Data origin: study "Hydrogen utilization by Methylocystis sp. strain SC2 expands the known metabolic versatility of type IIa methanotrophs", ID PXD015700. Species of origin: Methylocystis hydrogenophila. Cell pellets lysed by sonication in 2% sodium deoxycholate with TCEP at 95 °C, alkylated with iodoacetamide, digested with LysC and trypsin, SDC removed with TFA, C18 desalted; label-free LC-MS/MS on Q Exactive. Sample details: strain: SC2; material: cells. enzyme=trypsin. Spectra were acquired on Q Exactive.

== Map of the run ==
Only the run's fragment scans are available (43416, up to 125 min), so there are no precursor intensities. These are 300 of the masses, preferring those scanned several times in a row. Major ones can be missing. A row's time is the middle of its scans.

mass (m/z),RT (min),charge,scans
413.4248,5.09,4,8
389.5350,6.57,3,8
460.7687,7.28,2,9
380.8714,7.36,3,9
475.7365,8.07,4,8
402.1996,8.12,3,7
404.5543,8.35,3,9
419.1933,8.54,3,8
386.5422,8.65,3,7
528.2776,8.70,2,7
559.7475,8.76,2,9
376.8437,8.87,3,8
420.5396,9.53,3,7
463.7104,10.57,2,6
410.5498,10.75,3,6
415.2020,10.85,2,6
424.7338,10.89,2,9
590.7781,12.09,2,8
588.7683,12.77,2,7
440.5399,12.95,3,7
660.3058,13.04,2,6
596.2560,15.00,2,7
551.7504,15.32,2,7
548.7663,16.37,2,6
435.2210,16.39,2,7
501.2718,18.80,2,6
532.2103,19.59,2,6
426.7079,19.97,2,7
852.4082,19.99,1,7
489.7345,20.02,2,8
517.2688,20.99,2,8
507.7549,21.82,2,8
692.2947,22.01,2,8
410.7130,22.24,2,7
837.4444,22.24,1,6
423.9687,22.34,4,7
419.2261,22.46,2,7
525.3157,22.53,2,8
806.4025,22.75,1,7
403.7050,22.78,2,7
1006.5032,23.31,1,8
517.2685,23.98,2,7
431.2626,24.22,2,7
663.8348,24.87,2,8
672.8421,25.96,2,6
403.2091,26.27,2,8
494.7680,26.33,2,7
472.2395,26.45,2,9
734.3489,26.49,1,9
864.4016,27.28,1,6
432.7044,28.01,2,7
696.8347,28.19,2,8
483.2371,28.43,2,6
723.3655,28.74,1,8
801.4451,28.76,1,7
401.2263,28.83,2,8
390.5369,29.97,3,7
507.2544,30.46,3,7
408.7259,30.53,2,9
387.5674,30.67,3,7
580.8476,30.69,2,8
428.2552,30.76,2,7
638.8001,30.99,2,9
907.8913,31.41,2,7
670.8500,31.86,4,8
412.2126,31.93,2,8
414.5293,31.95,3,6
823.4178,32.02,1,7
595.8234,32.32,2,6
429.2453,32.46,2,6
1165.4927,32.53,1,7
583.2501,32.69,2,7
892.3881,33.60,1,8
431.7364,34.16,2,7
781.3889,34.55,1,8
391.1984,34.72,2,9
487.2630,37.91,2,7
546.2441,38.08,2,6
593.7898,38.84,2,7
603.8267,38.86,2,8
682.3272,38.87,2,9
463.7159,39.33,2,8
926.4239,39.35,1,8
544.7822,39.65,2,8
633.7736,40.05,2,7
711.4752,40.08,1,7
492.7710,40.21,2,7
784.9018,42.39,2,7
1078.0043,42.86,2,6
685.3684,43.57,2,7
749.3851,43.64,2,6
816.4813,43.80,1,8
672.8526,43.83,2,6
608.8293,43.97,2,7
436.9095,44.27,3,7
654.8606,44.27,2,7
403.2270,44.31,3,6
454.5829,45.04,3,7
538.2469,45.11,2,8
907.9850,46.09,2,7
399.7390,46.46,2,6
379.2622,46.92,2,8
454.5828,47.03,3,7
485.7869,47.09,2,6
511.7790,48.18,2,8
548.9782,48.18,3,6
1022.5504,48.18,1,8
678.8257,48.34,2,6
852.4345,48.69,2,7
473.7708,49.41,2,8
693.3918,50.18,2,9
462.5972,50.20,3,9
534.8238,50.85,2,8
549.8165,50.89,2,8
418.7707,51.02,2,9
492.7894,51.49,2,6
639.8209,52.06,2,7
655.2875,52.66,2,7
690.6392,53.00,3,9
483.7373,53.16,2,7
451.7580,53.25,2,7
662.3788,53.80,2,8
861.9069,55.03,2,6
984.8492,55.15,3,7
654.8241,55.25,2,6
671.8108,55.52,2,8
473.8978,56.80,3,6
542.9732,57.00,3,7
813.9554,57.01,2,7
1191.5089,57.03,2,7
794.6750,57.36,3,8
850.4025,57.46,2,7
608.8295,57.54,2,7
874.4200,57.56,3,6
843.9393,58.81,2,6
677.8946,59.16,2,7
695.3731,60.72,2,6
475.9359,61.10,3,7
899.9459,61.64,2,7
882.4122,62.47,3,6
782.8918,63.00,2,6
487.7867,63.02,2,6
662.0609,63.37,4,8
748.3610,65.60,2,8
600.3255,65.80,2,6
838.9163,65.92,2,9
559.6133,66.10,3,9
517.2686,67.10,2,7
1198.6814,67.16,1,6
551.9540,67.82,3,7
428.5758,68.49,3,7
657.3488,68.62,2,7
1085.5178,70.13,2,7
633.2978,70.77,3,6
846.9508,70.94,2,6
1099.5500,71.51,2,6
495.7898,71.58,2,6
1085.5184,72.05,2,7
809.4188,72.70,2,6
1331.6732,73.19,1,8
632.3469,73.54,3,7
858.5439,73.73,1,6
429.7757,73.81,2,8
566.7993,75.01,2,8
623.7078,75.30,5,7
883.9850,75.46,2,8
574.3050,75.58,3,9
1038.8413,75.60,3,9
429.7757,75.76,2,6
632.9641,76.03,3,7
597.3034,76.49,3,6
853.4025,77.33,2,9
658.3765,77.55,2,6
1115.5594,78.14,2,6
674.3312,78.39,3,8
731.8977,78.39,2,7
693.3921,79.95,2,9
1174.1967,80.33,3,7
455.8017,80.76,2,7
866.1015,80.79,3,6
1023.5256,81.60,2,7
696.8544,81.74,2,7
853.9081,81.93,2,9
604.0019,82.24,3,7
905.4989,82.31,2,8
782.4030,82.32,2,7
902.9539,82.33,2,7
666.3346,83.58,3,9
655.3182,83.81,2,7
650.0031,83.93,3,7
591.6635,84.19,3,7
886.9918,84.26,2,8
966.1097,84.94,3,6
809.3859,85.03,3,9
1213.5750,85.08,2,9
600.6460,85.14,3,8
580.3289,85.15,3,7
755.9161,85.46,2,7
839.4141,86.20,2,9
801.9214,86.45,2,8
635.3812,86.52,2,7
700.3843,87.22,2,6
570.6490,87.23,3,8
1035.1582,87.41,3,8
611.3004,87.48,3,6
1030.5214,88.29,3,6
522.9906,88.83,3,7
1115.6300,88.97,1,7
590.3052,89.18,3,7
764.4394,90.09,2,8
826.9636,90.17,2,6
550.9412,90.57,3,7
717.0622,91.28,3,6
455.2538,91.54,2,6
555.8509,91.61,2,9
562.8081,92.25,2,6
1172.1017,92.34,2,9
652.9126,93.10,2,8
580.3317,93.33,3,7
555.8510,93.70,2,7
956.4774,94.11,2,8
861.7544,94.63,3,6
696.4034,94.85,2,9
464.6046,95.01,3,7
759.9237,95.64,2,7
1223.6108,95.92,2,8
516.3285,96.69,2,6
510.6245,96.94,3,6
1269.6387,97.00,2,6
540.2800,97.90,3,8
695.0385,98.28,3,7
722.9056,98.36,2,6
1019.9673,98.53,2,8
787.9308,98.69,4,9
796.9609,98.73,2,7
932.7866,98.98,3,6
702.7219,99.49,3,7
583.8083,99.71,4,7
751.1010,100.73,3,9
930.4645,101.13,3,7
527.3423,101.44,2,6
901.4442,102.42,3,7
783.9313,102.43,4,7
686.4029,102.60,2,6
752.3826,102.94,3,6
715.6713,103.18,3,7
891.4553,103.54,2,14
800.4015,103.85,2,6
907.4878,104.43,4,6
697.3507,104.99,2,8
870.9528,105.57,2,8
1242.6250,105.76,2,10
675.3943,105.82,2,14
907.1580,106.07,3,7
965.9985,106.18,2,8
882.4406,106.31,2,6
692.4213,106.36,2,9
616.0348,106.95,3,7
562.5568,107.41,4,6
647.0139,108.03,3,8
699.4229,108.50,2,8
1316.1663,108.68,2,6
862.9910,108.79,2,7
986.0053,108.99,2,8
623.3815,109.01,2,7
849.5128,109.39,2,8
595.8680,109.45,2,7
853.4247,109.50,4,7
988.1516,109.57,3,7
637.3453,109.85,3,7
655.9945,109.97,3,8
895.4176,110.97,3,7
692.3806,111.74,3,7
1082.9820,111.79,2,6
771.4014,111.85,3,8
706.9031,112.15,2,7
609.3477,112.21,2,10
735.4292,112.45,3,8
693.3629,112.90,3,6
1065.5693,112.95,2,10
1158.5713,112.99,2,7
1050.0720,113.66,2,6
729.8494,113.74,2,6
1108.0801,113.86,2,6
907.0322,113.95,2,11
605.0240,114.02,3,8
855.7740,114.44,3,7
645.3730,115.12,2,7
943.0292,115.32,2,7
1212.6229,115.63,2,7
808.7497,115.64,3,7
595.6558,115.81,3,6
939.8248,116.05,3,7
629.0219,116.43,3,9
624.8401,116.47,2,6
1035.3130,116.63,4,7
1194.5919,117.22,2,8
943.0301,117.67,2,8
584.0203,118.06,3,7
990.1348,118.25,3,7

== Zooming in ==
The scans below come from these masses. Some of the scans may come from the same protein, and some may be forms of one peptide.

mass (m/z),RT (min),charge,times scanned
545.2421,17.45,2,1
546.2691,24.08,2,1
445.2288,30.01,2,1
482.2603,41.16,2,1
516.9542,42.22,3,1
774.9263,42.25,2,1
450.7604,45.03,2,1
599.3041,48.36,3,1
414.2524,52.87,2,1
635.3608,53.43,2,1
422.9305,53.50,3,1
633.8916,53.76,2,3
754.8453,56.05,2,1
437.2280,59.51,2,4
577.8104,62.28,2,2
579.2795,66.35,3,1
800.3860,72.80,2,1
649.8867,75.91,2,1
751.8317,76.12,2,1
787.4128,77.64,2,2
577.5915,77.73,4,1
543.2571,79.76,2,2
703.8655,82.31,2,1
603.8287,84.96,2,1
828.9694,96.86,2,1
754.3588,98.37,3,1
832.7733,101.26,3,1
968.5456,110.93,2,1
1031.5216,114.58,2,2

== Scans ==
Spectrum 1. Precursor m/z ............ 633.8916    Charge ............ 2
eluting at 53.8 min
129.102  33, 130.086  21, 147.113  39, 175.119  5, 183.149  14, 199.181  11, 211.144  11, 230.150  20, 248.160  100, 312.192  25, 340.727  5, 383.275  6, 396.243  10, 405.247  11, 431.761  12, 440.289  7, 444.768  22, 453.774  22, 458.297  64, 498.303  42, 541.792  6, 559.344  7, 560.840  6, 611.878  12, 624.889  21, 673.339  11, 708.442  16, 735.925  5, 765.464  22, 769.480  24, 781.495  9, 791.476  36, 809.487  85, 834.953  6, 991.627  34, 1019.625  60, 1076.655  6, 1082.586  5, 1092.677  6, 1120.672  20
Shortlist:
- IIRDPLTPITK - 99%
From: Uncharacterized protein (EHO51_08595, A0A3G8M6F2, Methylocystis rosea)
Assigned peaks: 147.113 y(1) | 248.160 y(2) | 458.297 y(4) | 559.344 y(5) | 769.480 y(7) | 383.275 b(3) | 498.303 b(4) | 708.442 b(6) | 809.487 b(7) | 405.247 b(7)(2+) | 453.774 b(8)(2+) | 1019.625 b(9) | 1120.672 b(10) | 560.840 b(10)(2+) | 129.102 y(1)-H2O | 130.086 y(1)-NH3 | 230.150 y(2)-H2O | 440.289 y(4)-H2O | 791.476 b(7)-H2O | 396.243 b(7)-H2O(2+) | 444.768 b(8)-H2O(2+) | 199.181 a(2) | 781.495 a(7) | 991.627 a(9) | 1092.677 a(10) | 624.889 precursor-H2O(2+) | 183.149 internal PL-CO | 211.144 internal PL | 312.192 internal PLT

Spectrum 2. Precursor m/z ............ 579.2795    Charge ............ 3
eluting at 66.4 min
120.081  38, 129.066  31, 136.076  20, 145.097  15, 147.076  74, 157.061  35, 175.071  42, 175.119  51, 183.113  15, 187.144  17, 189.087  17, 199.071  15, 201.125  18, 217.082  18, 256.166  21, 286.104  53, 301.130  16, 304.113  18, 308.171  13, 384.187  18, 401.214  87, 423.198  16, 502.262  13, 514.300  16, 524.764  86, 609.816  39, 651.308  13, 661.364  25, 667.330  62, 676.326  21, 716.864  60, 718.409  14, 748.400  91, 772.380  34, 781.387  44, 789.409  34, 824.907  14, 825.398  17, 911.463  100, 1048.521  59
Shortlist:
- SSEVDGIHYSFIPER - 99%
From: Guanylate kinase (gmk, A0ABX6EJW6, Methylocystis rosea)
Assigned peaks: 175.119 y(1) | 401.214 y(3) | 514.300 y(4) | 661.364 y(5) | 748.400 y(6) | 911.463 y(7) | 1048.521 y(8) | 524.764 y(8)(2+) | 609.816 y(10)(2+) | 667.330 y(11)(2+) | 716.864 y(12)(2+) | 781.387 y(13)(2+) | 824.907 y(14)(2+) | 175.071 b(2) | 304.113 b(3) | 384.187 y(3)-NH3 | 772.380 y(13)-H2O(2+) | 157.061 b(2)-H2O | 286.104 b(3)-H2O | 147.076 a(2) | 189.087 internal SE-CO | 199.071 internal SE-H2O | 217.082 internal SE | 301.130 internal HY | 308.171 internal GIH | 423.198 internal DGIH | 120.081 imm F | 136.076 imm Y

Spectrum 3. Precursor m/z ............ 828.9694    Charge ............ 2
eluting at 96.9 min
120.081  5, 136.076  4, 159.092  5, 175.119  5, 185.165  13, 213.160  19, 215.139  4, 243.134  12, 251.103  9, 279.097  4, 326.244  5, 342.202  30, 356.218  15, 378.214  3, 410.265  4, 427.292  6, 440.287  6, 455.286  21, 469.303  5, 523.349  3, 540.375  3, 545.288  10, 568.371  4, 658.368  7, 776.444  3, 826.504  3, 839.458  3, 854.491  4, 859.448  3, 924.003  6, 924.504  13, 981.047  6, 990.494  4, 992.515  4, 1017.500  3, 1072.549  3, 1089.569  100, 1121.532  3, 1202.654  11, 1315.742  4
Shortlist:
- VLELLPSENQFLVR - 99%
From: histidine kinase (F7D13_01840, A0ABX6ED83, Methylocystis rosea)
Assigned peaks: 175.119 y(1) | 776.444 y(6) | 992.515 y(8) | 1089.569 y(9) | 545.288 y(9)(2+) | 1202.654 y(10) | 1315.742 y(11) | 658.368 y(11)(2+) | 213.160 b(2) | 342.202 b(3) | 455.286 b(4) | 568.371 b(5) | 1072.549 y(9)-NH3 | 185.165 a(2) | 427.292 a(4) | 540.375 a(5) | 215.139 internal LE-CO | 243.134 internal LE | 356.218 internal LEL | 469.303 internal LELL | 120.081 imm F

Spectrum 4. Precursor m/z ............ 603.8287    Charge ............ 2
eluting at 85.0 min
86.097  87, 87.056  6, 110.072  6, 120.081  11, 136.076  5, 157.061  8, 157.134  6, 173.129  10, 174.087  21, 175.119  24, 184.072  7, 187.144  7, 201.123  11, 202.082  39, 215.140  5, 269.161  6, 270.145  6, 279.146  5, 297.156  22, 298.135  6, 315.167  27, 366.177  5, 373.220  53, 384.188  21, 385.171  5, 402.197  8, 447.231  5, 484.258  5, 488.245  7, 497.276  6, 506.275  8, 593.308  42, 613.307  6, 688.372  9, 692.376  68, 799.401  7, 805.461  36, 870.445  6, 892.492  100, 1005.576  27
Shortlist:
- NSLSIVSSMLR - 99%
From: histidine kinase (F7D13_01840, A0ABX6ED83, Methylocystis rosea)
Assigned peaks: 175.119 y(1) | 506.275 y(4) | 593.308 y(5) | 297.156 y(5)(2+) | 692.376 y(6) | 805.461 y(7) | 892.492 y(8) | 1005.576 y(9) | 202.082 b(2) | 315.167 b(3) | 402.197 b(4) | 184.072 b(2)-H2O | 384.188 b(4)-H2O | 385.171 b(4)-NH3 | 497.276 b(5)-H2O | 87.056 a(1) | 174.087 a(2) | 173.129 internal SL-CO | 201.123 internal SL | 86.097 imm L/I

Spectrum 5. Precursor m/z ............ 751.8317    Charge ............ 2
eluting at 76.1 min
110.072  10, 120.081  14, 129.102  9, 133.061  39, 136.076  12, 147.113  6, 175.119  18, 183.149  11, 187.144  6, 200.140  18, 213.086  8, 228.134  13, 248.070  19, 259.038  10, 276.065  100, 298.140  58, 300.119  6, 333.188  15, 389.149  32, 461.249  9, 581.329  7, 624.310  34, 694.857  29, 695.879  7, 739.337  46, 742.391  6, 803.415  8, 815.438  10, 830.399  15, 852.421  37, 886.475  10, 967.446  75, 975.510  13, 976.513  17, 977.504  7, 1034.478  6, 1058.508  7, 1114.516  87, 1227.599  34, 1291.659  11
Shortlist:
- DC[+57.0215]LFDIDYQGTR - 99%
From: Guanylate kinase (gmk, A0ABX6EJW6, Methylocystis rosea)
Assigned peaks: 175.119 y(1) | 333.188 y(3) | 461.249 y(4) | 624.310 y(5) | 739.337 y(6) | 852.421 y(7) | 967.446 y(8) | 1114.516 y(9) | 1227.599 y(10) | 276.065 b(2) | 389.149 b(3) | 248.070 a(2) | 120.081 imm F | 136.076 imm Y

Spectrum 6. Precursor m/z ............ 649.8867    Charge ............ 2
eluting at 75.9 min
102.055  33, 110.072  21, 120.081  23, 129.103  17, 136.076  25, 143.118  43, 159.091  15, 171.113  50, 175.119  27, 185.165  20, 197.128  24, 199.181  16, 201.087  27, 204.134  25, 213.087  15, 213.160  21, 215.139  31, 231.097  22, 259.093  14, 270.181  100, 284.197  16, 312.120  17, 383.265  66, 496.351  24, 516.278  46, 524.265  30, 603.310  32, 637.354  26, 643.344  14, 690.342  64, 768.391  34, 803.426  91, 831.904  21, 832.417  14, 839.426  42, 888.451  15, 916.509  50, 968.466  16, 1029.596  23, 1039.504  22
Shortlist:
- GIVLILSSPSGAGK - 99%
From: Guanylate kinase (gmk, A0ABX6EJW6, Methylocystis rosea)
Assigned peaks: 204.134 y(2) | 516.278 y(6) | 603.310 y(7) | 690.342 y(8) | 803.426 y(9) | 916.509 y(10) | 1029.596 y(11) | 171.113 b(2) | 270.181 b(3) | 383.265 b(4) | 496.351 b(5) | 129.103 y(1)-H2O | 143.118 a(2) | 185.165 internal IV-CO | 213.160 internal IV
Probably mixed in: EEAEAMIMFAR/2 at m/z 649.30, with 175.119 y(1) | 259.093 b(2) | 524.265 y(4) | 637.354 y(5) | 768.391 y(6) | 839.426 y(7) | 968.466 y(8) | 1039.504 y(9)

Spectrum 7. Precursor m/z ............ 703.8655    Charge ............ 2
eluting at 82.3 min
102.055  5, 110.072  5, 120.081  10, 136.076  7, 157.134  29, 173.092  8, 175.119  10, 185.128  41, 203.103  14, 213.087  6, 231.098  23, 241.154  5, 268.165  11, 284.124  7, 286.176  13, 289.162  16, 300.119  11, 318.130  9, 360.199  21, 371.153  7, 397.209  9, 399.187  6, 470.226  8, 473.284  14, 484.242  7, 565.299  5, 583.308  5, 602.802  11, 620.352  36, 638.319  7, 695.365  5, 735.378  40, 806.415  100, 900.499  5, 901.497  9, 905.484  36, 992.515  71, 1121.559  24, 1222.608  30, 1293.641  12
Shortlist:
- IATESVADFLAGGR - 99%
From: YcjX family protein (F7D13_01370, A0ABX6EFZ1, Methylocystis rosea)
Assigned peaks: 175.119 y(1) | 289.162 y(3) | 360.199 y(4) | 473.284 y(5) | 620.352 y(6) | 735.378 y(7) | 806.415 y(8) | 905.484 y(9) | 992.515 y(10) | 1121.559 y(11) | 1222.608 y(12) | 1293.641 y(13) | 185.128 b(2) | 286.176 b(3) | 602.802 y(12)-H2O(2+) | 638.319 y(13)-H2O(2+) | 268.165 b(3)-H2O | 397.209 b(4)-H2O | 484.242 b(5)-H2O | 583.308 b(6)-H2O | 157.134 a(2) | 173.092 internal AT | 203.103 internal TE-CO | 213.087 internal TE-H2O | 231.098 internal TE | 300.119 internal TES-H2O | 318.130 internal TES | 102.055 imm E | 120.081 imm F

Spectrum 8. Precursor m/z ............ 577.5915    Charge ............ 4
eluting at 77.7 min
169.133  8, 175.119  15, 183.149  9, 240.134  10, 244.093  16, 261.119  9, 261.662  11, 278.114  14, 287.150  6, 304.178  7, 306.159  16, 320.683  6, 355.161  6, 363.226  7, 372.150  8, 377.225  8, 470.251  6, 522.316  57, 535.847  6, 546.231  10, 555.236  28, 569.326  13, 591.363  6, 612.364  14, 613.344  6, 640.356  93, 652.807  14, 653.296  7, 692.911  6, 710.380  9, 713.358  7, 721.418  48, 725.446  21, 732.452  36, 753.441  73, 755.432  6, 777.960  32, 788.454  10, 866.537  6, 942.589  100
Shortlist: unknown

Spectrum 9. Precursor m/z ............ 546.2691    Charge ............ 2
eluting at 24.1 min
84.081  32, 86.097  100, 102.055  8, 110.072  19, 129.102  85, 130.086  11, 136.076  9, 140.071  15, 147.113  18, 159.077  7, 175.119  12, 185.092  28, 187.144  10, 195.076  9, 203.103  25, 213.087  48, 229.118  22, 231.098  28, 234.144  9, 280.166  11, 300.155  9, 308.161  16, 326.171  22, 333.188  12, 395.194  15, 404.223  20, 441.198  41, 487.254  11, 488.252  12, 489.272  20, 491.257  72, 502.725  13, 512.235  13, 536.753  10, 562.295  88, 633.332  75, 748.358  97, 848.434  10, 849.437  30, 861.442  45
Shortlist:
- ETLDAASASAR - 99%
From: YcjX family protein (F7D13_01370, A0ABX6EFZ1, Methylocystis rosea)
Assigned peaks: 175.119 y(1) | 333.188 y(3) | 404.223 y(4) | 491.257 y(5) | 562.295 y(6) | 633.332 y(7) | 748.358 y(8) | 861.442 y(9) | 231.098 b(2) | 308.161 y(7)-H2O(2+) | 213.087 b(2)-H2O | 326.171 b(3)-H2O | 441.198 b(4)-H2O | 512.235 b(5)-H2O | 102.055 a(1) | 203.103 a(2) | 159.077 internal AS | 229.118 internal LD | 300.155 internal LDA | 86.097 imm L/I

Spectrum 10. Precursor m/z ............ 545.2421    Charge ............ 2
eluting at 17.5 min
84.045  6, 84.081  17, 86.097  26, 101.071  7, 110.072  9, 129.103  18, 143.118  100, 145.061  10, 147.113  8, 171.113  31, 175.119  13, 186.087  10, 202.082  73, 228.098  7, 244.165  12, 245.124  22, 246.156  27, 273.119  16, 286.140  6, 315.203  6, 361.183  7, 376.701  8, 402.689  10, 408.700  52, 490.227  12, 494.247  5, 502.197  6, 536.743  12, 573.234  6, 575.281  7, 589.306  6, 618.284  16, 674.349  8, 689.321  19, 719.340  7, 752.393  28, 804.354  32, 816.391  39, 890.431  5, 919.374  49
Shortlist:
- GVEDAQEDAR - 99%
From: Release factor glutamine methyltransferase (prmC, A0A3G8M5B6, Methylocystis rosea)
Assigned peaks: 175.119 y(1) | 246.156 y(2) | 361.183 y(3) | 490.227 y(4) | 618.284 y(5) | 689.321 y(6) | 804.354 y(7) | 286.140 b(3) | 129.103 a(2) | 84.045 imm E-H2O | 101.071 imm Q

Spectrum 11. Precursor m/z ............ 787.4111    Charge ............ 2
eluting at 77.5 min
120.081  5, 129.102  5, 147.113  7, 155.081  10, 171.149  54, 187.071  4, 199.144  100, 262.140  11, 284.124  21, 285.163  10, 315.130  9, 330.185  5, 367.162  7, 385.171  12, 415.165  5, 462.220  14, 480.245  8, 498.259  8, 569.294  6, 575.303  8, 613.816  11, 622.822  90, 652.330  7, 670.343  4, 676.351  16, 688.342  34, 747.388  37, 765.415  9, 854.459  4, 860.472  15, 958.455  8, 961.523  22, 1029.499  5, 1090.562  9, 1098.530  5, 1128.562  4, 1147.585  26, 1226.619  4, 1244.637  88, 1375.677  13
Shortlist:
- VVMPGETIATIAEDK - 99%
From: Efflux RND transporter periplasmic adaptor subunit (F7D13_09725, A0ABX6EIM5, Methylocystis rosea)
Assigned peaks: 147.113 y(1) | 262.140 y(2) | 462.220 y(4) | 575.303 y(5) | 676.351 y(6) | 747.388 y(7) | 860.472 y(8) | 961.523 y(9) | 1090.562 y(10) | 1147.585 y(11) | 1244.637 y(12) | 622.822 y(12)(2+) | 1375.677 y(13) | 688.342 y(13)(2+) | 199.144 b(2) | 330.185 b(3) | 129.102 y(1)-H2O | 1226.619 y(12)-H2O | 613.816 y(12)-H2O(2+) | 171.149 a(2) | 155.081 internal PG | 187.071 internal GE | 284.124 internal PGE | 385.171 internal PGET | 415.165 internal MPGE | 498.259 internal PGETI | 569.294 internal PGETIA

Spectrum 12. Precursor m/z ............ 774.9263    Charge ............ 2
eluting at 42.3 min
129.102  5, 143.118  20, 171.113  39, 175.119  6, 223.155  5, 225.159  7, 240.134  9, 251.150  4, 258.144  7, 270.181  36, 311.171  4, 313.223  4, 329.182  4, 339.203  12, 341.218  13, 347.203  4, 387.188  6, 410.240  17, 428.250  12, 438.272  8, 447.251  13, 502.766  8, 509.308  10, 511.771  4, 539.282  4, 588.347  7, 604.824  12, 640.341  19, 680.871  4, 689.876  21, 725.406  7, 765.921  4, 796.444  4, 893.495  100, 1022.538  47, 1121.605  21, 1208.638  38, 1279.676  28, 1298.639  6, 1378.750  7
Shortlist:
- AVVASVEPAHQLTAR - 99%
From: Efflux RND transporter periplasmic adaptor subunit (F7D13_09725, A0ABX6EIM5, Methylocystis rosea)
Assigned peaks: 175.119 y(1) | 347.203 y(3) | 588.347 y(5) | 725.406 y(6) | 796.444 y(7) | 893.495 y(8) | 447.251 y(8)(2+) | 1022.538 y(9) | 511.771 y(9)(2+) | 1121.605 y(10) | 1208.638 y(11) | 604.824 y(11)(2+) | 1279.676 y(12) | 640.341 y(12)(2+) | 1378.750 y(13) | 689.876 y(13)(2+) | 171.113 b(2) | 270.181 b(3) | 341.218 b(4) | 428.250 b(5) | 502.766 y(9)-H2O(2+) | 680.871 y(13)-H2O(2+) | 410.240 b(5)-H2O | 509.308 b(6)-H2O | 143.118 a(2) | 313.223 a(4) | 765.921 precursor-H2O(2+) | 240.134 internal VAS-H2O | 258.144 internal VAS | 387.188 internal ASVE

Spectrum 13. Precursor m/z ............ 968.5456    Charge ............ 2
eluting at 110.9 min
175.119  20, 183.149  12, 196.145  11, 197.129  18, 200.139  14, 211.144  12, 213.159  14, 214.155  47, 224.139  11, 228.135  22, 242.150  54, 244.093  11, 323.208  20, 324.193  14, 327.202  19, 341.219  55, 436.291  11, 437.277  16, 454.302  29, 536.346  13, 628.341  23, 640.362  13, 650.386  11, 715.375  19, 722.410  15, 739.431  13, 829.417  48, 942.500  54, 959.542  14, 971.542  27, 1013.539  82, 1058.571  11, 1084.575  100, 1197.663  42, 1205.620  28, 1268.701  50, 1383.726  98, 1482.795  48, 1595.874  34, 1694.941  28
Shortlist:
- QIVLVDALT[+27.9949]ALNSGPAAVR - 25%
- QIVLVDALTALNS[+27.9949]GPAAVR - 10%
- another sequence or form - 65%
From: a variant or close relative of YcjX family protein (F7D13_01370, A0ABX6EFZ1, Methylocystis rosea), if the peptide is right
Assigned peaks (first sequence): 175.119 y(1) | 1084.575 y(11) | 1197.663 y(12) | 1268.701 y(13) | 1383.726 y(14) | 1482.795 y(15) | 1595.874 y(16) | 1694.941 y(17) | 242.150 b(2) | 341.219 b(3) | 454.302 b(4) | 739.431 b(7) | 224.139 b(2)-H2O | 323.208 b(3)-H2O | 324.193 b(3)-NH3 | 436.291 b(4)-H2O | 437.277 b(4)-NH3 | 536.346 b(5)-NH3 | 650.386 b(6)-H2O | 722.410 b(7)-NH3 | 214.155 a(2) | 959.542 precursor-H2O(2+) | 200.139 internal LN-CO | 213.159 internal IV | 228.135 internal LN

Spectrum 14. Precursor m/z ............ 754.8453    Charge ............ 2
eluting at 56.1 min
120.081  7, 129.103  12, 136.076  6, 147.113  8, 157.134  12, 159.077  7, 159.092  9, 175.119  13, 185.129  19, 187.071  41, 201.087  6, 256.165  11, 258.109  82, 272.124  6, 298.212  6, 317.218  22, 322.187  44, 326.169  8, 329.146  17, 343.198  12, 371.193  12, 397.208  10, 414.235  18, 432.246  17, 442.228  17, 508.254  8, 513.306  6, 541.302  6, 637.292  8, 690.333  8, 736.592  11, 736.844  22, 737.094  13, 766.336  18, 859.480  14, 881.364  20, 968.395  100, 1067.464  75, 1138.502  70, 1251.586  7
Shortlist:
- GEALAVSDEEADFR - 99%
From: YcjX family protein (F7D13_01370, A0ABX6EFZ1, Methylocystis rosea)
Assigned peaks: 175.119 y(1) | 322.187 y(2) | 508.254 y(4) | 637.292 y(5) | 766.336 y(6) | 881.364 y(7) | 968.395 y(8) | 1067.464 y(9) | 1138.502 y(10) | 1251.586 y(11) | 187.071 b(2) | 258.109 b(3) | 371.193 b(4) | 442.228 b(5) | 541.302 b(6) | 159.077 a(2) | 343.198 a(4) | 414.235 a(5) | 513.306 a(6) | 157.134 internal AL-CO | 185.129 internal AL | 201.087 internal EA | 256.165 internal ALA | 120.081 imm F

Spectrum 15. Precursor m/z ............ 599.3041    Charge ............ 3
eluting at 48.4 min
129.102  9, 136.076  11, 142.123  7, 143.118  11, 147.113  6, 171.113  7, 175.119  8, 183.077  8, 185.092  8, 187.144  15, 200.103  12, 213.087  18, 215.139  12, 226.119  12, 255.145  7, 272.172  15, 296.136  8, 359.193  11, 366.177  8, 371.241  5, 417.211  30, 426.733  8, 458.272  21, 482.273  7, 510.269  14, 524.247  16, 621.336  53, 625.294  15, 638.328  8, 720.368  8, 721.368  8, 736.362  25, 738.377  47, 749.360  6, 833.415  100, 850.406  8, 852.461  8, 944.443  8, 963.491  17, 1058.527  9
Shortlist:
- ITSAHLDPQPDYSVPR - 98%
From: YcjX family protein (F7D13_01370, A0ABX6EFZ1, Methylocystis rosea)
Assigned peaks: 175.119 y(1) | 272.172 y(2) | 371.241 y(3) | 458.272 y(4) | 621.336 y(5) | 736.362 y(6) | 833.415 y(7) | 417.211 y(7)(2+) | 1058.527 y(9) | 215.139 b(2) | 510.269 b(5) | 738.377 b(7) | 963.491 b(9) | 255.145 y(2)-NH3 | 944.443 y(8)-NH3 | 720.368 b(7)-H2O | 187.144 a(2) | 482.273 a(5) | 185.092 internal DP-CO | 213.087 internal DP | 226.119 internal PQ | 296.136 internal SAH | 366.177 internal HLD | 136.076 imm Y

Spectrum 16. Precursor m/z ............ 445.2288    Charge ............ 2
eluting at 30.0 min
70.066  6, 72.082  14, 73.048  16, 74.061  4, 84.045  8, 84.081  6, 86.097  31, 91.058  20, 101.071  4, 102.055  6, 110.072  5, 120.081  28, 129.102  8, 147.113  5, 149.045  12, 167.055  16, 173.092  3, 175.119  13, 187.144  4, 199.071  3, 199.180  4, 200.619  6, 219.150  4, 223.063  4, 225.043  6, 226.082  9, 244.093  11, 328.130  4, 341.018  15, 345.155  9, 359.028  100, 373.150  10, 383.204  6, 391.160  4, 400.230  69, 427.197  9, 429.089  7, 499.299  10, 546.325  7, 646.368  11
Shortlist:
- ENFVPQR - 98%
From: Uncharacterized protein (EHO51_06650, A0A3G8M516, Methylocystis rosea)
Assigned peaks: 175.119 y(1) | 400.230 y(3) | 499.299 y(4) | 646.368 y(5) | 244.093 b(2) | 391.160 b(3) | 383.204 y(3)-NH3 | 226.082 b(2)-H2O | 373.150 b(3)-H2O | 102.055 a(1) | 70.066 imm P | 72.082 imm V | 84.045 imm E-H2O | 101.071 imm Q | 120.081 imm F

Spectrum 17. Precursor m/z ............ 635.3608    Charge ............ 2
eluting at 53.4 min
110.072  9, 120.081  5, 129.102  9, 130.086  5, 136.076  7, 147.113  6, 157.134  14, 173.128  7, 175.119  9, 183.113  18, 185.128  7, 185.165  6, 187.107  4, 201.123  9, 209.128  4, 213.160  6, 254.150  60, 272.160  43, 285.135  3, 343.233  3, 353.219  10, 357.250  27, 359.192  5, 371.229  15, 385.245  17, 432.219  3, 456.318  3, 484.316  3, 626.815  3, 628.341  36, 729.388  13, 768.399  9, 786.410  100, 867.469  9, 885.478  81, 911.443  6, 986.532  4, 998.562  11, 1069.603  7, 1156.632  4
Shortlist:
- LSAIVGTPVAGER - 99%
From: YcjX family protein (F7D13_01370, A0ABX6EFZ1, Methylocystis rosea)
Assigned peaks: 175.119 y(1) | 432.219 y(4) | 628.341 y(6) | 729.388 y(7) | 786.410 y(8) | 885.478 y(9) | 998.562 y(10) | 1069.603 y(11) | 1156.632 y(12) | 201.123 b(2) | 272.160 b(3) | 385.245 b(4) | 484.316 b(5) | 768.399 y(8)-H2O | 867.469 y(9)-H2O | 183.113 b(2)-H2O | 254.150 b(3)-H2O | 173.128 a(2) | 357.250 a(4) | 456.318 a(5) | 157.134 internal AI-CO | 185.128 internal AI | 185.165 internal IV-CO | 213.160 internal IV | 371.229 internal SAIV

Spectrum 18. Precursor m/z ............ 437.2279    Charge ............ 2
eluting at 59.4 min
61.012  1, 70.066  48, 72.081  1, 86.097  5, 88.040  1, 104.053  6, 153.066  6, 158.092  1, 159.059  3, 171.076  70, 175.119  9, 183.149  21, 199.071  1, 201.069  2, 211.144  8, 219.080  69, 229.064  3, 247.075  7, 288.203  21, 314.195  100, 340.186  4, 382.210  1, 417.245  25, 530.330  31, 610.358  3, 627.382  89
Shortlist:
- DMPLELR - 99%
From: Uncharacterized protein (EHO51_08595, A0A3G8M6F2, Methylocystis rosea)
Assigned peaks: 175.119 y(1) | 288.203 y(2) | 417.245 y(3) | 530.330 y(4) | 627.382 y(5) | 314.195 y(5)(2+) | 247.075 b(2) | 158.092 y(1)-NH3 | 610.358 y(5)-NH3 | 229.064 b(2)-H2O | 88.040 a(1) | 219.080 a(2) | 183.149 internal PL-CO | 211.144 internal PL | 340.186 internal PLE | 70.066 imm P | 86.097 imm L/I | 104.053 imm M

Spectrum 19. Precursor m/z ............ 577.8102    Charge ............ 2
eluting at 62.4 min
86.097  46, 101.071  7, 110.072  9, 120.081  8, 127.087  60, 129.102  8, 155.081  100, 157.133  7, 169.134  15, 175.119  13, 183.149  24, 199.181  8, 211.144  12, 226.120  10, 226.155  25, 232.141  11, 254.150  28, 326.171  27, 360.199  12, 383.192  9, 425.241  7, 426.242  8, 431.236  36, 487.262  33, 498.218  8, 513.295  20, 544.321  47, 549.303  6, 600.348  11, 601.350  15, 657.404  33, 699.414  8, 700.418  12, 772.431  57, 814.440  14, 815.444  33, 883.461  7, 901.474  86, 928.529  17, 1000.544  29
Shortlist:
- GPVEDILAQGR - 99%
From: Guanylate kinase (gmk, A0ABX6EJW6, Methylocystis rosea)
Assigned peaks: 175.119 y(1) | 232.141 y(2) | 360.199 y(3) | 431.236 y(4) | 544.321 y(5) | 657.404 y(6) | 772.431 y(7) | 901.474 y(8) | 1000.544 y(9) | 549.303 y(10)(2+) | 155.081 b(2) | 254.150 b(3) | 383.192 b(4) | 498.218 b(5) | 883.461 y(8)-H2O | 127.087 a(2) | 226.155 a(3) | 326.171 internal PVE | 86.097 imm L/I | 101.071 imm Q

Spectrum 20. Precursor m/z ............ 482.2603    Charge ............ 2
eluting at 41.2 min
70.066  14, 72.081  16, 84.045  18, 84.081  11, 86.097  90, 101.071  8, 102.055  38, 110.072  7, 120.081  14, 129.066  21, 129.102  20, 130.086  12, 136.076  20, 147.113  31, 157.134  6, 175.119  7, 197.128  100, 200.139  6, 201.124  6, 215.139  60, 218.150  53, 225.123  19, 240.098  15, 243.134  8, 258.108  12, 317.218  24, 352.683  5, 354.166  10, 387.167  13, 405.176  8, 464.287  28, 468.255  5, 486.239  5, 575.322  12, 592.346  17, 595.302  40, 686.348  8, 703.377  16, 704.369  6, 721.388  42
Shortlist:
- EIEQFVAK - 99%
From: Guanylate kinase (gmk, A0ABX6EJW6, Methylocystis rosea)
Assigned peaks: 147.113 y(1) | 218.150 y(2) | 317.218 y(3) | 464.287 y(4) | 592.346 y(5) | 721.388 y(6) | 243.134 b(2) | 129.102 y(1)-H2O | 130.086 y(1)-NH3 | 200.139 y(2)-H2O | 201.124 y(2)-NH3 | 575.322 y(5)-NH3 | 703.377 y(6)-H2O | 704.369 y(6)-NH3 | 352.683 y(6)-NH3(2+) | 225.123 b(2)-H2O | 354.166 b(3)-H2O | 102.055 a(1) | 215.139 a(2) | 240.098 internal EQ-H2O | 258.108 internal EQ | 387.167 internal EQF-H2O | 405.176 internal EQF | 72.081 imm V | 84.045 imm E-H2O | 84.081 imm K-NH3 | 86.097 imm L/I | 101.071 imm Q | 120.081 imm F

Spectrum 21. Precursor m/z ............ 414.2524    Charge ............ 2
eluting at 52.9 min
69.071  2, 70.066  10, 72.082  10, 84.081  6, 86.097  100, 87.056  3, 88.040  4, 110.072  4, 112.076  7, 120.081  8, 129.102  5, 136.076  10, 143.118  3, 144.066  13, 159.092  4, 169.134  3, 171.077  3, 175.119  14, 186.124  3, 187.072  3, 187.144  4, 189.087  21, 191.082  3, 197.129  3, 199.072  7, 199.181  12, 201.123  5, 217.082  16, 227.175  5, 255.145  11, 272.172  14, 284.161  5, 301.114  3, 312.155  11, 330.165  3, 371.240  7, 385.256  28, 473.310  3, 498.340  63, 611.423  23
Shortlist:
- DTIIIPR - 99%
From: Efflux RND transporter periplasmic adaptor subunit (F7D13_09725, A0ABX6EIM5, Methylocystis rosea)
Assigned peaks: 175.119 y(1) | 272.172 y(2) | 385.256 y(3) | 498.340 y(4) | 611.423 y(5) | 217.082 b(2) | 330.165 b(3) | 255.145 y(2)-NH3 | 199.072 b(2)-H2O | 312.155 b(3)-H2O | 88.040 a(1) | 189.087 a(2) | 199.181 internal II-CO | 227.175 internal II | 70.066 imm P | 86.097 imm L/I

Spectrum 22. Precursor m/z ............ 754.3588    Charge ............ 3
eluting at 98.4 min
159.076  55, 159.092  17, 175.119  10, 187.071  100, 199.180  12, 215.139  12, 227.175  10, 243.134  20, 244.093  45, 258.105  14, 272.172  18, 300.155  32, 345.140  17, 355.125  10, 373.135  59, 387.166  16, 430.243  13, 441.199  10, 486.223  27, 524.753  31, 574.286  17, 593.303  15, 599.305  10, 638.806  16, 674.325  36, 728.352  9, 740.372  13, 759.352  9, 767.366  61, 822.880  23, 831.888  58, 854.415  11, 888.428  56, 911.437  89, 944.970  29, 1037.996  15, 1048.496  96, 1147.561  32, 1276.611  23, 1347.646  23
Shortlist:
- DAGELLEWAEVHGNFYGTPR - 99%
From: Guanylate kinase (gmk, A0ABX6EJW6, Methylocystis rosea)
Assigned peaks: 175.119 y(1) | 272.172 y(2) | 430.243 y(4) | 593.303 y(5) | 740.372 y(6) | 854.415 y(7) | 911.437 y(8) | 1048.496 y(9) | 524.753 y(9)(2+) | 1147.561 y(10) | 574.286 y(10)(2+) | 1276.611 y(11) | 638.806 y(11)(2+) | 1347.646 y(12) | 674.325 y(12)(2+) | 767.366 y(13)(2+) | 831.888 y(14)(2+) | 888.428 y(15)(2+) | 944.970 y(16)(2+) | 1037.996 y(18)(2+) | 187.071 b(2) | 244.093 b(3) | 373.135 b(4) | 486.223 b(5) | 599.305 b(6) | 728.352 b(7) | 822.880 y(14)-H2O(2+) | 355.125 b(4)-H2O | 159.076 a(2) | 345.140 a(4) | 199.180 internal LL-CO | 215.139 internal EL-CO | 227.175 internal LL | 243.134 internal EL | 300.155 internal GEL | 387.166 internal EWA | 159.092 imm W

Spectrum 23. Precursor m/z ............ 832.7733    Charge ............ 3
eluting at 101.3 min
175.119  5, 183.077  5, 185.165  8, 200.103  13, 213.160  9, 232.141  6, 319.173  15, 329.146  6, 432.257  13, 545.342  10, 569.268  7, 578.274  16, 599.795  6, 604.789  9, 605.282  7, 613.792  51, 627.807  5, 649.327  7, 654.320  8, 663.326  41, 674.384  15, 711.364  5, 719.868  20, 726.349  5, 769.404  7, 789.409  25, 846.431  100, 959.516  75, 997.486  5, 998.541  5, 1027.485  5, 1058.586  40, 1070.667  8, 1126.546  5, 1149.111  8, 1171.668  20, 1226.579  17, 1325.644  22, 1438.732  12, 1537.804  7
Shortlist:
- AQETAGDRPASAAVLVIGDEILSGR - 99%
From: Competence/damage-inducible protein A (F7D13_06165, A0ABX6EFV2, Methylocystis rosea)
Assigned peaks: 175.119 y(1) | 232.141 y(2) | 319.173 y(3) | 432.257 y(4) | 545.342 y(5) | 674.384 y(6) | 789.409 y(7) | 846.431 y(8) | 959.516 y(9) | 1058.586 y(10) | 1171.668 y(11) | 998.541 y(20)(2+) | 1149.111 y(23)(2+) | 200.103 b(2) | 329.146 b(3) | 578.274 b(12)(2+) | 1226.579 b(13) | 613.792 b(13)(2+) | 1325.644 b(14) | 663.326 b(14)(2+) | 1438.732 b(15) | 719.868 b(15)(2+) | 1537.804 b(16) | 769.404 b(16)(2+) | 183.077 b(2)-NH3 | 569.268 b(12)-H2O(2+) | 604.789 b(13)-H2O(2+) | 605.282 b(13)-NH3(2+) | 654.320 b(14)-H2O(2+) | 185.165 internal VL-CO | 213.160 internal VL

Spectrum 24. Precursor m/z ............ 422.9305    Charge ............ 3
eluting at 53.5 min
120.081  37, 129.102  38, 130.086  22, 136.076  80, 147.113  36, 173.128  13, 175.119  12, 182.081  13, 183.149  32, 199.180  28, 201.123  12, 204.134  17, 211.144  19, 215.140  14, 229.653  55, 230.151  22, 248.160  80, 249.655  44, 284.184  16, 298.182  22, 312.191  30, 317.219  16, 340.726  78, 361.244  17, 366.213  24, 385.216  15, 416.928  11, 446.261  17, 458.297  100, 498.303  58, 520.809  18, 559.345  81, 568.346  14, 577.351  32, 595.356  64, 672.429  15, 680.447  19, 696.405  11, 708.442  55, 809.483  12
The same neutral mass as scan 1, in a different charge state and at about the same time. Shared peaks include that scan's b(4), b(6), b(7), y(1), y(2), y(4) and y(5).
Shortlist:
- IIRDPLTPITK - 99%
From: Uncharacterized protein (EHO51_08595, A0A3G8M6F2, Methylocystis rosea)
Assigned peaks: 147.113 y(1) | 248.160 y(2) | 361.244 y(3) | 458.297 y(4) | 229.653 y(4)(2+) | 559.345 y(5) | 672.429 y(6) | 520.809 y(9)(2+) | 577.351 y(10)(2+) | 498.303 b(4) | 249.655 b(4)(2+) | 595.356 b(5) | 298.182 b(5)(2+) | 708.442 b(6) | 809.483 b(7) | 129.102 y(1)-H2O | 130.086 y(1)-NH3 | 230.151 y(2)-H2O | 568.346 y(10)-H2O(2+) | 199.180 a(2) | 680.447 a(6) | 416.928 precursor-H2O(3+) | 183.149 internal PL-CO | 211.144 internal PL | 215.140 internal LT | 312.191 internal PLT

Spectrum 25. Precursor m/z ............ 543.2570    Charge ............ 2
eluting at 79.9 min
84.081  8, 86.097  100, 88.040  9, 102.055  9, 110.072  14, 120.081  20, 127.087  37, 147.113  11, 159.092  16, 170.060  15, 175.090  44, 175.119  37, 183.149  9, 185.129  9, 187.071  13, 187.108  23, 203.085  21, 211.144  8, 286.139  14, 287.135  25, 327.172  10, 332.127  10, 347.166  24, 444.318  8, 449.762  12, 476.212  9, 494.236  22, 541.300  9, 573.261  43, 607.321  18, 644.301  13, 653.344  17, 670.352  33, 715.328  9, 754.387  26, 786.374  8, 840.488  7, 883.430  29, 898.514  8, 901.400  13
Shortlist:
- AMEFLFGDR - 99%
From: YcjX family protein (F7D13_01370, A0ABX6EFZ1, Methylocystis rosea)
Assigned peaks: 175.119 y(1) | 347.166 y(3) | 494.236 y(4) | 607.321 y(5) | 754.387 y(6) | 883.430 y(7) | 203.085 b(2) | 332.127 b(3) | 175.090 a(2) | 86.097 imm L/I | 88.040 imm D | 102.055 imm E | 120.081 imm F

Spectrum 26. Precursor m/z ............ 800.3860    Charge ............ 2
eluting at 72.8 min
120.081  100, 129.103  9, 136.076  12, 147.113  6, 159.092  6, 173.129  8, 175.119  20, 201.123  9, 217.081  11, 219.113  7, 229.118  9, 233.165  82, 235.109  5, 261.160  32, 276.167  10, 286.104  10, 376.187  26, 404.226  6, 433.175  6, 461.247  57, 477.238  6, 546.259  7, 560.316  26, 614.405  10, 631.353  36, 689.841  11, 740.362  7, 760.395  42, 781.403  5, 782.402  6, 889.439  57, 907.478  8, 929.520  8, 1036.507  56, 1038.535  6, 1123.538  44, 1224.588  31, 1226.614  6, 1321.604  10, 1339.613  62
Shortlist:
- FLDTSFEEAVGQTR - 99%
From: GIY-YIG nuclease family protein (EHO51_19685, A0A3G8MBU9, Methylocystis rosea)
Assigned peaks: 175.119 y(1) | 276.167 y(2) | 404.226 y(3) | 461.247 y(4) | 560.316 y(5) | 631.353 y(6) | 760.395 y(7) | 889.439 y(8) | 1036.507 y(9) | 1123.538 y(10) | 1224.588 y(11) | 1339.613 y(12) | 261.160 b(2) | 376.187 b(3) | 477.238 b(4) | 1321.604 y(12)-H2O | 546.259 b(5)-H2O | 233.165 a(2) | 201.123 internal LD-CO | 217.081 internal DT | 229.118 internal LD | 235.109 internal SF | 120.081 imm F

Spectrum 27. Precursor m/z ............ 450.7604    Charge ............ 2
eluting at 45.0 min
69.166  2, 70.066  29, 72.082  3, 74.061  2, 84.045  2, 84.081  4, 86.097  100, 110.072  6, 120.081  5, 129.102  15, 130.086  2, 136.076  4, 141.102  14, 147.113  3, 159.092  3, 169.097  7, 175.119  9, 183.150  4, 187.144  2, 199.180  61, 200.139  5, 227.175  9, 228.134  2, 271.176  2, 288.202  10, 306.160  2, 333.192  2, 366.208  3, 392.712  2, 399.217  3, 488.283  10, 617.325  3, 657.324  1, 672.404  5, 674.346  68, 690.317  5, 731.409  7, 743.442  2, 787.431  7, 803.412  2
Shortlist:
- LIGEAELR - 99%
From: Uncharacterized protein (EHO51_06650, A0A3G8M516, Methylocystis rosea)
Assigned peaks: 175.119 y(1) | 288.202 y(2) | 488.283 y(4) | 617.325 y(5) | 674.346 y(6) | 787.431 y(7) | 227.175 b(2) | 271.176 y(2)-NH3 | 657.324 y(6)-NH3 | 199.180 a(2) | 84.045 imm E-H2O | 86.097 imm L/I

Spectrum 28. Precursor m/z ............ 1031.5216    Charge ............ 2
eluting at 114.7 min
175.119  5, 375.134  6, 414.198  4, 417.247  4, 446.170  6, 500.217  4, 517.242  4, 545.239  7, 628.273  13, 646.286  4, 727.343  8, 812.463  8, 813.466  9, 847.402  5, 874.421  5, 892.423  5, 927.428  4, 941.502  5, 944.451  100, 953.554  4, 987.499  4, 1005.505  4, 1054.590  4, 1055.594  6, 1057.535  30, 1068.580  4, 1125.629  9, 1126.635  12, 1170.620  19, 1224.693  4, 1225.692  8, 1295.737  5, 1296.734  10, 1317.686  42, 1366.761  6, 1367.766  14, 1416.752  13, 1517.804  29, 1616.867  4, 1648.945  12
Shortlist:
- MGADAVTVFILPPSMDELR - 99%
From: Guanylate kinase (gmk, A0ABX6EJW6, Methylocystis rosea)
Assigned peaks: 175.119 y(1) | 417.247 y(3) | 847.402 y(7) | 944.451 y(8) | 1057.535 y(9) | 1170.620 y(10) | 1317.686 y(11) | 1416.752 y(12) | 1517.804 y(13) | 1616.867 y(14) | 375.134 b(4) | 446.170 b(5) | 545.239 b(6) | 646.286 b(7) | 892.423 b(9) | 1005.505 b(10) | 927.428 y(8)-NH3 | 628.273 b(7)-H2O | 727.343 b(8)-H2O | 874.421 b(9)-H2O | 987.499 b(10)-H2O | 517.242 a(6)

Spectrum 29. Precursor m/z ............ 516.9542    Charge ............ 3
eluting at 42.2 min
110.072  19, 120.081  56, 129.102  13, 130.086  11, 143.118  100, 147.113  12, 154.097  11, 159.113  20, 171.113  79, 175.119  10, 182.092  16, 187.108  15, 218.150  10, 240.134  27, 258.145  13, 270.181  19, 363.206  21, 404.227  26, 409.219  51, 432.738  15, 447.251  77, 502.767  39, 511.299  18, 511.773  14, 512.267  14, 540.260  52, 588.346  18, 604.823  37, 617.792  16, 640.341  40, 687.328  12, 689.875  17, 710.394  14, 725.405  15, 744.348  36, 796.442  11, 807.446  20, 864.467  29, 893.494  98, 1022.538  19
Same neutral mass as scan 12, in a different charge state and at about the same time. Recurring here: scan 12's y(7), y(8), y(8)(2+), y(9), y(9)(2+), y(11)(2+), y(12)(2+) and y(13)(2+).
Shortlist:
- AVVASVEPAHQLTAR - 99%
From: Efflux RND transporter periplasmic adaptor subunit (F7D13_09725, A0ABX6EIM5, Methylocystis rosea)
Assigned peaks: 175.119 y(1) | 588.346 y(5) | 725.405 y(6) | 363.206 y(6)(2+) | 796.442 y(7) | 893.494 y(8) | 447.251 y(8)(2+) | 1022.538 y(9) | 511.773 y(9)(2+) | 604.823 y(11)(2+) | 640.341 y(12)(2+) | 689.875 y(13)(2+) | 171.113 b(2) | 270.181 b(3) | 502.767 y(9)-H2O(2+) | 143.118 a(2) | 159.113 internal SV-CO | 187.108 internal SV | 240.134 internal VAS-H2O | 258.145 internal VAS | 110.072 imm H

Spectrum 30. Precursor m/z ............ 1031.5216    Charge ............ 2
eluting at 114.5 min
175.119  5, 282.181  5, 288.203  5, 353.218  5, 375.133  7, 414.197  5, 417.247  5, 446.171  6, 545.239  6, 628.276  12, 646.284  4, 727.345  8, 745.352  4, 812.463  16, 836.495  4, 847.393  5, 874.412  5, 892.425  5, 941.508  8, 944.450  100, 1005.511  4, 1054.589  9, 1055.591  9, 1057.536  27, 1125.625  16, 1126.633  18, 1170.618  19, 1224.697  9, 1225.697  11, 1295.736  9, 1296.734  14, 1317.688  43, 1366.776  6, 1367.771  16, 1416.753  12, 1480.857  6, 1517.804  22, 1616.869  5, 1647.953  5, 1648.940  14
Same precursor as scan 28 and at about the same time. The peaks in common include that scan's y(7), y(8), y(9), y(10), y(11), y(12), y(13) and y(14).
Shortlist:
- MGADAVTVFILPPSMDELR - 99%
From: Guanylate kinase (gmk, A0ABX6EJW6, Methylocystis rosea)
Assigned peaks: 175.119 y(1) | 288.203 y(2) | 417.247 y(3) | 847.393 y(7) | 944.450 y(8) | 1057.536 y(9) | 1170.618 y(10) | 1317.688 y(11) | 1416.753 y(12) | 1517.804 y(13) | 1616.869 y(14) | 375.133 b(4) | 446.171 b(5) | 545.239 b(6) | 646.284 b(7) | 745.352 b(8) | 892.425 b(9) | 1005.511 b(10) | 628.276 b(7)-H2O | 727.345 b(8)-H2O | 874.412 b(9)-H2O

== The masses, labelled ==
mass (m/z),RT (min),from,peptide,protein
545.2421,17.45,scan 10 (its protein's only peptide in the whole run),GVEDAQEDAR,prmC (rests on one peptide)
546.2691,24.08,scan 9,ETLDAASASAR,YcjX family protein (A0ABX6EFZ1)
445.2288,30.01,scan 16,ENFVPQR,Uncharacterized protein (A0A3G8M516)
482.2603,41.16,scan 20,EIEQFVAK,gmk
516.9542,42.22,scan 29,AVVASVEPAHQLTAR,Efflux RND transporter periplasmic adaptor subunit (A0ABX6EIM5)
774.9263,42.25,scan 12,AVVASVEPAHQLTAR,Efflux RND transporter periplasmic adaptor subunit (A0ABX6EIM5)
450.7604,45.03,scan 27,LIGEAELR,Uncharacterized protein (A0A3G8M516)
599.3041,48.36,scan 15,ITSAHLDPQPDYSVPR,YcjX family protein (A0ABX6EFZ1)
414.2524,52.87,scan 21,DTIIIPR,Efflux RND transporter periplasmic adaptor subunit (A0ABX6EIM5)
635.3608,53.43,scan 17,LSAIVGTPVAGER,YcjX family protein (A0ABX6EFZ1)
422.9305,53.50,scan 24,IIRDPLTPITK,Uncharacterized protein (A0A3G8M6F2)
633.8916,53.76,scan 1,IIRDPLTPITK,Uncharacterized protein (A0A3G8M6F2)
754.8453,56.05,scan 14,GEALAVSDEEADFR,YcjX family protein (A0ABX6EFZ1)
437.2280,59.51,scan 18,DMPLELR,Uncharacterized protein (A0A3G8M6F2)
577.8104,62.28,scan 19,GPVEDILAQGR,gmk
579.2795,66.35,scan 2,SSEVDGIHYSFIPER,gmk
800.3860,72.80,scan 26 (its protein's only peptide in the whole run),FLDTSFEEAVGQTR,GIY-YIG nuclease family protein (A0A3G8MBU9) (rests on one peptide)
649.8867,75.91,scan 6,GIVLILSSPSGAGK,gmk
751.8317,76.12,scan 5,DC[+57.0215]LFDIDYQGTR,gmk
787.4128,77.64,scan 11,VVMPGETIATIAEDK,Efflux RND transporter periplasmic adaptor subunit (A0ABX6EIM5)
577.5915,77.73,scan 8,unknown,-
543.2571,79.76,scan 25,AMEFLFGDR,YcjX family protein (A0ABX6EFZ1)
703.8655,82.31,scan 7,IATESVADFLAGGR,YcjX family protein (A0ABX6EFZ1)
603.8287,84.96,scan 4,NSLSIVSSMLR,histidine kinase (A0ABX6ED83)
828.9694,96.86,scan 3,VLELLPSENQFLVR,histidine kinase (A0ABX6ED83)
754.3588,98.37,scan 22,DAGELLEWAEVHGNFYGTPR,gmk
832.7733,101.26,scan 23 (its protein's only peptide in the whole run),AQETAGDRPASAAVLVIGDEILSGR,Competence/damage-inducible protein A (A0ABX6EFV2) (rests on one peptide)
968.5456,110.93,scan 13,QIVLVDALT[+27.9949]ALNSGPAAVR (only a guess),"a variant or close relative of YcjX family protein (A0ABX6EFZ1), if the peptide is right"
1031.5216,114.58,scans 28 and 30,MGADAVTVFILPPSMDELR,gmk

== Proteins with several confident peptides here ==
- Scans 1, 18 and 24: 2 peptides of Uncharacterized protein (EHO51_08595, A0A3G8M6F2, Methylocystis rosea). These scans cover residues 88-105 of its 204 residues.
- Scans 2, 5, 6, 19, 20, 22, 28 and 30: 7 peptides of Guanylate kinase (gmk, A0ABX6EJW6, Methylocystis rosea). These scans cover residues 10-23, 51-65, 72-114, 120-138 and 202-209 of its 213 residues.
- Scans 3 and 4: 2 peptides of histidine kinase (F7D13_01840, A0ABX6ED83, Methylocystis rosea). These scans cover residues 71-84 and 215-225 of its 401 residues.
- Scans 7, 9, 14, 15, 17 and 25: 6 peptides of YcjX family protein (F7D13_01370, A0ABX6EFZ1, Methylocystis rosea). These scans cover residues 13-26, 79-94, 173-183, 410-422, 451-464 and 492-500 of its 502 residues. Scan 13 may belong here too.
- Scans 11, 12, 21 and 29: 3 peptides of Efflux RND transporter periplasmic adaptor subunit (F7D13_09725, A0ABX6EIM5, Methylocystis rosea). These scans cover residues 38-52, 177-191 and 272-278 of its 325 residues.
- Scans 16 and 27: 2 peptides of Uncharacterized protein (EHO51_06650, A0A3G8M516, Methylocystis rosea). These scans cover residues 153-160 and 168-174 of its 190 residues.